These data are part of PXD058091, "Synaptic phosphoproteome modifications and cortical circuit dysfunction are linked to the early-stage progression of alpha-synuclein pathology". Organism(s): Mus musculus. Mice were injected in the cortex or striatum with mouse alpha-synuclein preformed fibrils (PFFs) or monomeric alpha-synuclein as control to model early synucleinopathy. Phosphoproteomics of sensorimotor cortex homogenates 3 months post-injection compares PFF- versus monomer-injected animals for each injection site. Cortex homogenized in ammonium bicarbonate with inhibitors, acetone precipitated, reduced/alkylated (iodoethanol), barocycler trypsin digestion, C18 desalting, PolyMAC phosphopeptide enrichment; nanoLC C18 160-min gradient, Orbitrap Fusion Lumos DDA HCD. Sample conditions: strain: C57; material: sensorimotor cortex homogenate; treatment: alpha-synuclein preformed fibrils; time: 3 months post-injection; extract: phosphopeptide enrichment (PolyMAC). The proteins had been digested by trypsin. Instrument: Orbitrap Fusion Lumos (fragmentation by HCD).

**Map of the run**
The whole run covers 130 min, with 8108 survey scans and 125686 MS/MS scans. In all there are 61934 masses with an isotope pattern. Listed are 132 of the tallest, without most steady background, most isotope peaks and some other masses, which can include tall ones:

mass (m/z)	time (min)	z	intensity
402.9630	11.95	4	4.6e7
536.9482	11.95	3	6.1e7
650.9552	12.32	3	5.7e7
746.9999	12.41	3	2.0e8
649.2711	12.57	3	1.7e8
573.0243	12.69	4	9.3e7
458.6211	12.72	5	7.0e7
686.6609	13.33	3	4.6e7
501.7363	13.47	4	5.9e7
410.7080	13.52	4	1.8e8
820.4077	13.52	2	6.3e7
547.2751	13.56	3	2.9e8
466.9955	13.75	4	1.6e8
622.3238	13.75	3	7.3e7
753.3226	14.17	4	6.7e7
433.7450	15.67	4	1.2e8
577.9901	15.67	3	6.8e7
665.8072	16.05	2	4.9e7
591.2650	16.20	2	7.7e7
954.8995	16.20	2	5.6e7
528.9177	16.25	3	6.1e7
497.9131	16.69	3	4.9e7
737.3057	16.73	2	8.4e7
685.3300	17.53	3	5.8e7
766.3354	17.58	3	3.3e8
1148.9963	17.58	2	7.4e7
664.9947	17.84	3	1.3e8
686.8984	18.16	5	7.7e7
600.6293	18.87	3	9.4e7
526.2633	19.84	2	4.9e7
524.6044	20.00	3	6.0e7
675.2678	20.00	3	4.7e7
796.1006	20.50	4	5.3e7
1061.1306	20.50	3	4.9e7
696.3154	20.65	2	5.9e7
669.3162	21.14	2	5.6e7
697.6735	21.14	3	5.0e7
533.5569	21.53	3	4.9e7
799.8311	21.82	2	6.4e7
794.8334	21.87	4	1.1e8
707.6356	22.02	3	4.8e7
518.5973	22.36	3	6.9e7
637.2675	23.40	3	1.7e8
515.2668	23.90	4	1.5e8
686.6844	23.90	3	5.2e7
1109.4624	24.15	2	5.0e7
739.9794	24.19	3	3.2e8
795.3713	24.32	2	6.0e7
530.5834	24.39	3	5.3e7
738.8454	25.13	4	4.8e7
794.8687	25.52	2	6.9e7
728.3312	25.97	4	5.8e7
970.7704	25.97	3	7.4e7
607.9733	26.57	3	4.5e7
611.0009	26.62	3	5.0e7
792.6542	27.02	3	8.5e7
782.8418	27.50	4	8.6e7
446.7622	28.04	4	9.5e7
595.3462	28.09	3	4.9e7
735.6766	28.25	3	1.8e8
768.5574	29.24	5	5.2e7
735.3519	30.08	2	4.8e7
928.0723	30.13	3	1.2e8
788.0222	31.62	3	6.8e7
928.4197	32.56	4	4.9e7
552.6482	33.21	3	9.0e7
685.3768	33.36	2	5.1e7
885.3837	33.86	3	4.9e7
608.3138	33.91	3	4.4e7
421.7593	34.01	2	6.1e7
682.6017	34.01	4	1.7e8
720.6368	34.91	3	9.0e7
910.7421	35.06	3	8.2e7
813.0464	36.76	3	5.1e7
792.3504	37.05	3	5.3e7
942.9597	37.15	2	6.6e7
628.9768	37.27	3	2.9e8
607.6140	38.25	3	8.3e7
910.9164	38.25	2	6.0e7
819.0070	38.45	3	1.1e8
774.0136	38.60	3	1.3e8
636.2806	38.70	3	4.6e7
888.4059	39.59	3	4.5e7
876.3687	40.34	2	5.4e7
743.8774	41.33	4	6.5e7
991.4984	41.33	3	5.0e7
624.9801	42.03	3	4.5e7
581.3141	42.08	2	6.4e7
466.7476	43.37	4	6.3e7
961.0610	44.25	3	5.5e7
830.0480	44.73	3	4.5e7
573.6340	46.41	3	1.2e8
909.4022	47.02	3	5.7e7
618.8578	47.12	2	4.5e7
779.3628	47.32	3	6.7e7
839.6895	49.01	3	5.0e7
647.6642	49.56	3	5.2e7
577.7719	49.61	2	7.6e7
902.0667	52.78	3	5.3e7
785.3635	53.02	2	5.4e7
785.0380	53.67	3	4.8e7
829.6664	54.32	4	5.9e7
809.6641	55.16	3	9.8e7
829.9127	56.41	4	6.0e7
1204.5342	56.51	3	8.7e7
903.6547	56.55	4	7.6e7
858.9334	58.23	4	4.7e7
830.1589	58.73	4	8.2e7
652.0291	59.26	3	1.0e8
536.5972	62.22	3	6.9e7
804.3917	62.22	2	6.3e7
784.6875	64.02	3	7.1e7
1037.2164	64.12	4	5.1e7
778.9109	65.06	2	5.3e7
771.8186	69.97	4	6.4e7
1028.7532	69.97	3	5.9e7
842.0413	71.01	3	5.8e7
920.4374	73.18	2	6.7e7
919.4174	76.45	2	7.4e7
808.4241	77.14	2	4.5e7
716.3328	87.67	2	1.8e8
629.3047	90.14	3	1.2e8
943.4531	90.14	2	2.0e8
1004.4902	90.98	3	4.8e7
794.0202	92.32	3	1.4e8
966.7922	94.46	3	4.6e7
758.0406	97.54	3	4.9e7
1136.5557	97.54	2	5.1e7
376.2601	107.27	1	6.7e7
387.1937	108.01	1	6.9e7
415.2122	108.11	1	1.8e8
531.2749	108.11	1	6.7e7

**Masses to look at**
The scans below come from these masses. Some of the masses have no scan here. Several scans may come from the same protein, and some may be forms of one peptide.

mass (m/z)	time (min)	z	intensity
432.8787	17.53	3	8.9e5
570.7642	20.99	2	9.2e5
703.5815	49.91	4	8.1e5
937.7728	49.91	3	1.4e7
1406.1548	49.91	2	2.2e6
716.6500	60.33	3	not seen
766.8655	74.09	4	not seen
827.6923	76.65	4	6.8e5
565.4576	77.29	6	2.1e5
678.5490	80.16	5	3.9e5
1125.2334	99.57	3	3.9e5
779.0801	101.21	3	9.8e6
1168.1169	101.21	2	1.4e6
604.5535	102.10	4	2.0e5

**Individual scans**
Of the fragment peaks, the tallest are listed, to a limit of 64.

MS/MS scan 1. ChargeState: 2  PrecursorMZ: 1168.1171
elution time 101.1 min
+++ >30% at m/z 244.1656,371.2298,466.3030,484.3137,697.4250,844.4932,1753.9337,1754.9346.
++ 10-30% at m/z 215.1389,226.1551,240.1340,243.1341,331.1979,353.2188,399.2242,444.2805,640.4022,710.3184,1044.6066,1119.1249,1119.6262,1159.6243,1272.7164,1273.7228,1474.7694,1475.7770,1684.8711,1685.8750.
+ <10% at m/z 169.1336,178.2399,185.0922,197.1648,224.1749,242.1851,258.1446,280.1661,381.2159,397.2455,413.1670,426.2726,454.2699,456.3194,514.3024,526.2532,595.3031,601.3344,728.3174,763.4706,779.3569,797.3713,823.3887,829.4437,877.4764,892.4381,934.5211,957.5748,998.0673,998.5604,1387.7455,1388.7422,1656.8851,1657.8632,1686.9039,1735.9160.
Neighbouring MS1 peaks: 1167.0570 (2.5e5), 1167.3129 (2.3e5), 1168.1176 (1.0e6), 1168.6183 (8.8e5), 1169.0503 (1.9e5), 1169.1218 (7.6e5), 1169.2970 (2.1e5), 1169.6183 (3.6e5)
Peptide candidates:
* IEKLPS(+79.97)ISDLDSIFGPVLSPK (0.95)
* IEKLPSIS(+79.97)DLDSIFGPVLSPK (0.05)
Fragment assignments for the leading candidate:
m/z 244.1656: y2 +PK
m/z 331.1979: y3 +S
m/z 444.2805: y4 +L
m/z 640.4022: y6 +PV
m/z 697.4250: y7 +G
m/z 844.4932: y8 +F
m/z 957.5748: y9 +I
m/z 1044.6066: y10 +S
m/z 1159.6243: y11 +D
m/z 1272.7164: y12 +L
m/z 1387.7455: y13 +D
m/z 1474.7694: y14 +S
m/z 243.1341: b2 +IE
m/z 371.2298: b3 +K
m/z 484.3137: b4 +L
m/z 226.1551: y2-H2O
m/z 426.2726: y4-H2O
m/z 1656.8851: y16-H3PO4
m/z 1753.9337: y17-H3PO4
m/z 877.4764: y17-H3PO4++
m/z 998.0673: y19-H3PO4++
m/z 353.2188: b3-H2O
m/z 466.3030: b4-H2O
m/z 763.4706: b7-H3PO4
m/z 215.1389: a2
m/z 456.3194: a4
m/z 1119.1249: precursor-H3PO4++
m/z 185.0922: internal-SP
m/z 240.1340: internal-EK-H2O
m/z 242.1851: internal-KL
m/z 258.1446: internal-EK
m/z 397.2455: internal-PVLS
m/z 998.5604: y19-H3PO4++ isotope
m/z 1119.6262: precursor-H3PO4++ isotope
m/z 1273.7228: y12 isotope
m/z 1388.7422: y13 isotope
m/z 1475.7770: y14 isotope
m/z 1754.9346: y17-H3PO4 isotope

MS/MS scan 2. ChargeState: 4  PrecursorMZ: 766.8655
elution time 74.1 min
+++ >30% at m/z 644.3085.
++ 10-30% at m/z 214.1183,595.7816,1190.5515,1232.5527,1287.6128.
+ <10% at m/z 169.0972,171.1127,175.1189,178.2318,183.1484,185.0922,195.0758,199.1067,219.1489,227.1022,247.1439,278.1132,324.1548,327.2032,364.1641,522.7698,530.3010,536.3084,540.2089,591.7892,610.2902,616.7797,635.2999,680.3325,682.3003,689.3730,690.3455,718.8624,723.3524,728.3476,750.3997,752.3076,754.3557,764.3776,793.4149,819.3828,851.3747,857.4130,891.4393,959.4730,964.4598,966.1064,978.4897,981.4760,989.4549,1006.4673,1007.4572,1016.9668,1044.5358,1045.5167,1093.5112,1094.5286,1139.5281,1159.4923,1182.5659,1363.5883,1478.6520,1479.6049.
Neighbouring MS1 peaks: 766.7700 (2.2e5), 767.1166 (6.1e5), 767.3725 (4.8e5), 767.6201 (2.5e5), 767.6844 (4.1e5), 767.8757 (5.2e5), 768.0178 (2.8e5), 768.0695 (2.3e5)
Peptide candidates:
* VAEQTFIKDDYLETLSS(+79.97)PKEC(+57.02)GLGQR (0.40)
* VAEQTFIKDDY(+79.97)LETLSSPKEC(+57.02)GLGQR (0.25)
* VAEQTFIKDDYLETLS(+79.97)SPKEC(+57.02)GLGQR (0.15)
* VAEQTFIKDDYLET(+79.97)LSSPKEC(+57.02)GLGQR (0.10)
* something unlisted (0.10)
Fragment assignments for the leading candidate:
m/z 175.1189: y1 +R
m/z 530.3010: y5
m/z 690.3455: y6 +C(+57.02)
m/z 819.3828: y7 +E
m/z 1044.5358: y9 +PK
m/z 522.7698: y9++
m/z 1016.9668: y17++
m/z 171.1127: b2 +VA
Probably co-isolated: VFPPEIVEQMGC(+57.02)K, 2+, precursor 767.38. Ions: b2 247.1439, y3 364.1641, y6 752.3076, y7 851.3747, y8 964.4598, y9 1093.5112, y11 1287.6128

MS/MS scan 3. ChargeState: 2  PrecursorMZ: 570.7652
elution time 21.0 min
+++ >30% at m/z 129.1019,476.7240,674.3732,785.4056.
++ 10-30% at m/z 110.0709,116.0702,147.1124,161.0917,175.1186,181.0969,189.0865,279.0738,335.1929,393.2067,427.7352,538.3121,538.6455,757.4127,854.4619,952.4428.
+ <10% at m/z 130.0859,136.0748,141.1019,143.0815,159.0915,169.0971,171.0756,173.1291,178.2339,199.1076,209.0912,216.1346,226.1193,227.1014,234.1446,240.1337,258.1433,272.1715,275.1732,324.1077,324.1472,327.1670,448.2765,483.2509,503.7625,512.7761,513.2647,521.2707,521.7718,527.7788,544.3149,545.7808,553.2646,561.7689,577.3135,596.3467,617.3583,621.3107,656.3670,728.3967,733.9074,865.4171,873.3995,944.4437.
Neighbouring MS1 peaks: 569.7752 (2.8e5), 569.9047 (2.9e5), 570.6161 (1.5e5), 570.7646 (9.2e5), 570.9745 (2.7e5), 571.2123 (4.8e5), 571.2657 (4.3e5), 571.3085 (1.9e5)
Peptide candidates:
* STPT(+79.97)PELTSK (0.99)
Fragment assignments:
m/z 147.1124: y1 +K
m/z 234.1446: y2 +S
m/z 335.1929: y3 +T
m/z 448.2765: y4 +L
m/z 577.3135: y5 +E
m/z 674.3732: y6 +P
m/z 952.4428: y8 +PT(+79.97)
m/z 476.7240: y8++
m/z 189.0865: b2 +ST
m/z 129.1019: y1-H2O
m/z 130.0859: y1-NH3
m/z 216.1346: y2-H2O
m/z 656.3670: y6-H2O
m/z 757.4127: y7-H3PO4
m/z 854.4619: y8-H3PO4
m/z 427.7352: y8-H3PO4++
m/z 171.0756: b2-H2O
m/z 161.0917: a2
m/z 258.1433: a3
m/z 521.7718: precursor-H3PO4++
m/z 181.0969: internal-TP-H2O
m/z 199.1076: internal-TP
m/z 209.0912: internal-PE-H2O
m/z 227.1014: internal-PE
m/z 279.0738: internal-PT(+79.97)

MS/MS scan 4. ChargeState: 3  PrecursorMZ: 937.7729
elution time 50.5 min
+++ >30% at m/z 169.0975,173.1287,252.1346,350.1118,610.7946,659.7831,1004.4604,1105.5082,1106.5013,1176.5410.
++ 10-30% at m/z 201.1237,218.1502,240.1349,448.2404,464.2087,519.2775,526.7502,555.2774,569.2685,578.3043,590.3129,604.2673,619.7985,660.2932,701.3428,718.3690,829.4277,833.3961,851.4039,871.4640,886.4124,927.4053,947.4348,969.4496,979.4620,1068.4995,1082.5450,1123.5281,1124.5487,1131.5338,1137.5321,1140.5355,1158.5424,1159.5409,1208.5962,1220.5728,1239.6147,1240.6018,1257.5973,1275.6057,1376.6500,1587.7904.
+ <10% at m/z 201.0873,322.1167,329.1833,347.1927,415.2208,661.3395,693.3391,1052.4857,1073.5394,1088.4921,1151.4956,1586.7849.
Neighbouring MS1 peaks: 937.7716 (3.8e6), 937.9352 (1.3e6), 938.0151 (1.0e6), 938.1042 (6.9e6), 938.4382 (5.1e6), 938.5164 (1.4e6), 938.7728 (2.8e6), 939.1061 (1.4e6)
Peptide candidates:
* TVPAT(+79.97)PPRTGS(+79.97)PLTVATGNDQAATEAK (0.90)
Fragment assignments:
m/z 218.1502: y2 +AK
m/z 347.1927: y3 +E
m/z 448.2404: y4 +T
m/z 519.2775: y5 +A
m/z 590.3129: y6 +A
m/z 718.3690: y7 +Q
m/z 833.3961: y8 +D
m/z 947.4348: y9 +N
m/z 1004.4604: y10 +G
m/z 1105.5082: y11 +T
m/z 1176.5410: y12 +A
m/z 1275.6057: y13 +V
m/z 1376.6500: y14 +T
m/z 1586.7849: y16 +PL
m/z 1131.5338: y22++
m/z 201.1237: b2 +TV
m/z 329.1833: y3-H2O
m/z 701.3428: y7-NH3
m/z 1088.4921: y11-NH3
m/z 1158.5424: y12-H2O
m/z 1159.5409: y12-NH3
m/z 1257.5973: y13-H2O
m/z 1082.5450: y22-H3PO4++
m/z 1208.5962: y24-H3PO4++
m/z 173.1287: a2
m/z 169.0975: internal-PA
m/z 201.0873: internal-EA
m/z 350.1118: internal-PAT(+79.97)
m/z 1587.7904: y16 isotope

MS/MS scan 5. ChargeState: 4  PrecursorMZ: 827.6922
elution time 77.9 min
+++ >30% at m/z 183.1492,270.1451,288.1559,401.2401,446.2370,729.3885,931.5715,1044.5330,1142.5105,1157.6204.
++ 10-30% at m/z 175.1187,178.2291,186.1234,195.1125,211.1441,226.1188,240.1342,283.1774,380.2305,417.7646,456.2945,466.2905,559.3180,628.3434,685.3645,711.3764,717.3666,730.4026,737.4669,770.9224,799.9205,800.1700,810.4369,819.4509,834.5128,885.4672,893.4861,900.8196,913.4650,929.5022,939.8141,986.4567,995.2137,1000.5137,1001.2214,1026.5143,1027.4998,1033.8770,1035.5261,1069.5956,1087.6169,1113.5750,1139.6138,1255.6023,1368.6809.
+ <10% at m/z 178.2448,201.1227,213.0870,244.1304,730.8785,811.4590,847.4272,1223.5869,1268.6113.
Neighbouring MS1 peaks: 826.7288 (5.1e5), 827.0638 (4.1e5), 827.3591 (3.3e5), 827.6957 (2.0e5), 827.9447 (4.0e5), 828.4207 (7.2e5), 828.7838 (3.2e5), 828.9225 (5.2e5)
Peptide candidates:
* LPPGKPGVGDVSRPFSPPIHSSS(+79.97)PPPIAPLAR (0.55)
* LPPGKPGVGDVSRPFSPPIHSS(+79.97)SPPPIAPLAR (0.15)
* LPPGKPGVGDVSRPFSPPIHS(+79.97)SSPPPIAPLAR (0.10)
* something unlisted (0.20)
Fragment assignments for the leading candidate:
m/z 175.1187: y1 +R
m/z 456.2945: y4 +PLA
m/z 737.4669: y7 +PIA
m/z 834.5128: y8 +P
m/z 417.7646: y8++
m/z 931.5715: y9 +P
m/z 466.2905: y9++
m/z 211.1441: b2 +LP
m/z 893.4861: b18++
m/z 1087.6169: y11-H3PO4
m/z 1255.6023: y12-NH3
m/z 183.1492: a2
m/z 283.1774: internal-PGK
m/z 380.2305: internal-PPGK

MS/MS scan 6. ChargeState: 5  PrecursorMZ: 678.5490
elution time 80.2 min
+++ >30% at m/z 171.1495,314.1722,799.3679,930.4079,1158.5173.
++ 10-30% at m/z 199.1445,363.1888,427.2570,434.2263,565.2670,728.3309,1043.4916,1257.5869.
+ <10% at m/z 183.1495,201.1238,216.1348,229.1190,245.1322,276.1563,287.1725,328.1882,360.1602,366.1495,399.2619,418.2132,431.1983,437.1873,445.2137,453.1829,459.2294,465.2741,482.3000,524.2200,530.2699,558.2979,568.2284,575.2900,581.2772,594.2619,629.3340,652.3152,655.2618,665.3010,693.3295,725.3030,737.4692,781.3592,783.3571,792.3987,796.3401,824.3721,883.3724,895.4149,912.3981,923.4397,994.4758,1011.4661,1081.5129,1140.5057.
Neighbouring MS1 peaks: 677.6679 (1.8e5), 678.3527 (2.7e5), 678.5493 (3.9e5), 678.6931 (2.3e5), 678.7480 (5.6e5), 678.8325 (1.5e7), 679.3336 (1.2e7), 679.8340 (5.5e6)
Peptide candidates: none found

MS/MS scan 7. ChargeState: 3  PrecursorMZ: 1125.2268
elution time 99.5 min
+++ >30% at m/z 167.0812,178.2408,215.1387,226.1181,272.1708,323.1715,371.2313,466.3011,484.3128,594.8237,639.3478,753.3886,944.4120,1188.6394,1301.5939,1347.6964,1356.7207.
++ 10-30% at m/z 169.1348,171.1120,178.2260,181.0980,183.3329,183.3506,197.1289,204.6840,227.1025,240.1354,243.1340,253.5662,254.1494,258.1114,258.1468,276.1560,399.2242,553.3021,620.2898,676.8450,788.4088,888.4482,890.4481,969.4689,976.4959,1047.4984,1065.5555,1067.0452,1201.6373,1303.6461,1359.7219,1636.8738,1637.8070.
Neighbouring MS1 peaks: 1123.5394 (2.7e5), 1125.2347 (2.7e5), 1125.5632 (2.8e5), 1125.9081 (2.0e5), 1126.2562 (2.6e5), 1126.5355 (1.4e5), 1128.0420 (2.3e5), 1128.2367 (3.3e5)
Peptide candidates:
* IEKLPSIS(+79.97)DLDSIFGPVLS(+79.97)PKSVAVNTEEK via the M+1 peak (0.45)
* IEKLPS(+79.97)ISDLDSIFGPVLS(+79.97)PKSVAVNTEEK via the M+1 peak (0.20)
* IEKLPSISDLDS(+79.97)IFGPVLS(+79.97)PKSVAVNTEEK via the M+1 peak (0.20)
* something unlisted (0.15)
Fragment assignments for the leading candidate:
m/z 276.1560: y2 +EK
m/z 620.2898: y5 +NTE
m/z 976.4959: y9
m/z 1201.6373: y11 +PK
m/z 243.1340: b2 +IE
m/z 371.2313: b3 +K
m/z 484.3128: b4 +L
m/z 258.1468: y2-H2O
m/z 466.3011: b4-H2O
m/z 215.1387: a2
m/z 254.1494: internal-GPV

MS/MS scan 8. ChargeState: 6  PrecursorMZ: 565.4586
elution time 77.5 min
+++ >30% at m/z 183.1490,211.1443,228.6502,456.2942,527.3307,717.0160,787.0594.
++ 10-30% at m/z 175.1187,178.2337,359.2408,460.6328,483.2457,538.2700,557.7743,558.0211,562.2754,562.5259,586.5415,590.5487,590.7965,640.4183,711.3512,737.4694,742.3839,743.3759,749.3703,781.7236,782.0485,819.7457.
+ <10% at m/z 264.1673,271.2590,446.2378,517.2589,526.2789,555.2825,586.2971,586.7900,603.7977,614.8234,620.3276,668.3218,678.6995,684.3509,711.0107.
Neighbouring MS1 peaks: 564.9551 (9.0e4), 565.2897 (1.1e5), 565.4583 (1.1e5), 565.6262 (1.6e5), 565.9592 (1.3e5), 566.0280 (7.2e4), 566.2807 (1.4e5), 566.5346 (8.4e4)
Peptide candidates:
* LPPGKPGVGDVSRPFS(+79.97)PPIHSSS(+79.97)PPPIAPLAR (0.25)
* LPPGKPGVGDVSRPFS(+79.97)PPIHSS(+79.97)SPPPIAPLAR (0.05)
* LPPGKPGVGDVSRPFS(+79.97)PPIHS(+79.97)SSPPPIAPLAR (0.05)
* LPPGKPGVGDVS(+79.97)RPFSPPIHSSS(+79.97)PPPIAPLAR (0.05)
* something unlisted (0.60)
Fragment assignments for the leading candidate:
m/z 175.1187: y1 +R
m/z 359.2408: y3 +LA
m/z 456.2942: y4 +P
m/z 228.6502: y4++
m/z 527.3307: y5 +A
m/z 264.1673: y5++
m/z 640.4183: y6 +I
m/z 737.4694: y7 +P
m/z 211.1443: b2 +LP
m/z 183.1490: a2

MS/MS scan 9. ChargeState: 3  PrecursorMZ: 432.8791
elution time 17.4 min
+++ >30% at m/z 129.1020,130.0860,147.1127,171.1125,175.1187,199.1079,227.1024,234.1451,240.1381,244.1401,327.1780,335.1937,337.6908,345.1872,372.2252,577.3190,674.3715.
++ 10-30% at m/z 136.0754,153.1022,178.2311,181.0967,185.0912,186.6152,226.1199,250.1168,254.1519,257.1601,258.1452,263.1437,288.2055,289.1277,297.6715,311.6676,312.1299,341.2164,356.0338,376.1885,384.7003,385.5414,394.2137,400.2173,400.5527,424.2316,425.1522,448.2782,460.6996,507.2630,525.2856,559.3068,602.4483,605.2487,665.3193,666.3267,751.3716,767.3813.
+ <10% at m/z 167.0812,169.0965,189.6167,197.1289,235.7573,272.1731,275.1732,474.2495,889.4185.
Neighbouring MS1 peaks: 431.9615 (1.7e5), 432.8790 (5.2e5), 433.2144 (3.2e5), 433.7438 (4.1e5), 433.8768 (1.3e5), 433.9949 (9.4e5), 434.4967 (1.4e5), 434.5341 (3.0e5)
Compared with scan 3, the neutral mass is about 156.10 Da heavier. Shared peaks include scan 3's y1, y2, y3, y4, y5 and y6.
Peptide candidates:
* RST(+79.97)PTPELTSK (0.70)
* RSTPT(+79.97)PELTSK (0.20)
Fragment assignments for the leading candidate:
m/z 147.1127: y1 +K
m/z 234.1451: y2 +S
m/z 335.1937: y3 +T
m/z 448.2782: y4 +L
m/z 577.3190: y5 +E
m/z 674.3715: y6 +P
m/z 337.6908: y6++
m/z 244.1401: b2 +RS
m/z 425.1522: b3 +T(+79.97)
m/z 312.1299: b5++ +PT
m/z 129.1020: y1-H2O
m/z 130.0860: y1-NH3
m/z 559.3068: y5-H2O
m/z 327.1780: b3-H3PO4
m/z 424.2316: b4-H3PO4
m/z 525.2856: b5-H3PO4
m/z 605.2487: b5-H2O
m/z 263.1437: b5-H3PO4++
m/z 311.6676: b6-H3PO4++
m/z 751.3716: b7-H3PO4
m/z 376.1885: b7-H3PO4++
m/z 400.2173: precursor-H3PO4+++
m/z 171.1125: internal-PT-CO
m/z 181.0967: internal-PT-H2O
m/z 199.1079: internal-PT
m/z 227.1024: internal-PE

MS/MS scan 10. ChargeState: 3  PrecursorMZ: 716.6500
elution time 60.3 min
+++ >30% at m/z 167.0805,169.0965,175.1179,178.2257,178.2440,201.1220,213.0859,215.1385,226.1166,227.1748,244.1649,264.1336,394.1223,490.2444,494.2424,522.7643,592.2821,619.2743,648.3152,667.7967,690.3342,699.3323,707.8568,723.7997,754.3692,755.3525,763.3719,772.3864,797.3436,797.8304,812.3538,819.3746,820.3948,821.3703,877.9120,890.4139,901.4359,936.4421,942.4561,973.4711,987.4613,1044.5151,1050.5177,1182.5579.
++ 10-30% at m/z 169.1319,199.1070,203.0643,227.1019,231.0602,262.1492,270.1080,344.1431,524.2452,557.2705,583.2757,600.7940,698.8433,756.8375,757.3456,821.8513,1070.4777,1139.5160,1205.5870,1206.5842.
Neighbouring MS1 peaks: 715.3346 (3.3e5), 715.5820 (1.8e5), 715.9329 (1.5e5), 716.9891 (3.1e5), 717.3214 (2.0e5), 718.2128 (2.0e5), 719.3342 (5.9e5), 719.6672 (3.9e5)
Peptide candidates:
* DDYLETLSS(+79.97)PKEC(+57.02)GLGQR (0.90)
* DDYLETLS(+79.97)SPKEC(+57.02)GLGQR (0.05)
Fragment assignments for the leading candidate:
m/z 175.1179: y1 +R
m/z 690.3342: y6
m/z 819.3746: y7 +E
m/z 1044.5151: y9 +PK
m/z 522.7643: y9++
m/z 756.8375: y13++
m/z 821.3703: y14++ +E
m/z 877.9120: y15++ +L
m/z 231.0602: b2 +DD
m/z 394.1223: b3 +Y
m/z 557.2705: y10-H3PO4++
m/z 600.7940: y11-H3PO4++
m/z 707.8568: y13-H3PO4++
m/z 772.3864: y14-H3PO4++
m/z 812.3538: y14-H2O++
m/z 203.0643: a2
m/z 757.3456: y13++ isotope

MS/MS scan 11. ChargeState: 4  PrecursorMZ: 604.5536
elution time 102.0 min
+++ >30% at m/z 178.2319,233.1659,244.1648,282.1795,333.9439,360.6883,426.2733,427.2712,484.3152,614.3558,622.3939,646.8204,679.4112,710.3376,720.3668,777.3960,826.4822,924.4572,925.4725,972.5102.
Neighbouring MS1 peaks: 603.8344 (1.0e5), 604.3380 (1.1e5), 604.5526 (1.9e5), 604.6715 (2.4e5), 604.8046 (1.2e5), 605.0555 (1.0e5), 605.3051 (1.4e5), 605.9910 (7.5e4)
Peptide candidates:
* IEKLPSIS(+79.97)DLDSIFGPVLS(+79.97)PK (0.45)
* IEKLPS(+79.97)ISDLDSIFGPVLS(+79.97)PK (0.40)
* IEKLPSISDLDS(+79.97)IFGPVLS(+79.97)PK (0.10)
Fragment assignments for the leading candidate:
m/z 244.1648: y2 +PK
m/z 720.3668: y6
m/z 360.6883: y6++
m/z 777.3960: y7 +G
m/z 924.4572: y8 +F
m/z 484.3152: b4
m/z 426.2733: y4-H3PO4
m/z 622.3939: y6-H3PO4
m/z 679.4112: y7-H3PO4
m/z 826.4822: y8-H3PO4
m/z 282.1795: b5-H2O++

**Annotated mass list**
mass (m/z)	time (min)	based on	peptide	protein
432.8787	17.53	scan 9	RST(+79.97)PTPELTSK (site uncertain)	Sgip1
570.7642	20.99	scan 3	STPT(+79.97)PELTSK	Sgip1
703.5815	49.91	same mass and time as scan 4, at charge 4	TVPAT(+79.97)PPRTGS(+79.97)PLTVATGNDQAATEAK	Sgip1
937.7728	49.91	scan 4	TVPAT(+79.97)PPRTGS(+79.97)PLTVATGNDQAATEAK	Sgip1
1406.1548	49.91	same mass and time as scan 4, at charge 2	TVPAT(+79.97)PPRTGS(+79.97)PLTVATGNDQAATEAK	Sgip1
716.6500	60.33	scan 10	DDYLETLSS(+79.97)PKEC(+57.02)GLGQR (site uncertain)	Sgip1
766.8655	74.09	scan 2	VAEQTFIKDDYLETLSS(+79.97)PKEC(+57.02)GLGQR (site uncertain)	Sgip1
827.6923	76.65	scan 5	LPPGKPGVGDVSRPFSPPIHSSS(+79.97)PPPIAPLAR (site uncertain)	Sgip1
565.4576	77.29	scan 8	LPPGKPGVGDVSRPFS(+79.97)PPIHSSS(+79.97)PPPIAPLAR (only a guess)	Sgip1, if the peptide is right
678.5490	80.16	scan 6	not assigned	-
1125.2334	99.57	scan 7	IEKLPSIS(+79.97)DLDSIFGPVLS(+79.97)PKSVAVNTEEK via the M+1 peak (site uncertain)	Sgip1
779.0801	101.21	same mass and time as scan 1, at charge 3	IEKLPS(+79.97)ISDLDSIFGPVLSPK (site uncertain)	Sgip1
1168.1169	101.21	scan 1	IEKLPS(+79.97)ISDLDSIFGPVLSPK (site uncertain)	Sgip1
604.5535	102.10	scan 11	IEKLPSIS(+79.97)DLDSIFGPVLS(+79.97)PK (site uncertain)	Sgip1

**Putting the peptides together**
- Scans 1, 2, 3, 4, 5, 7, 9, 10 and 11: 8 peptides of SH3-containing GRB2-like protein 3-interacting protein 1 (Sgip1, Q8VD37). These scans cover residues 178-188, 255-311, 382-407 and 469-500 of its 806 residues. Scan 8 may belong here too.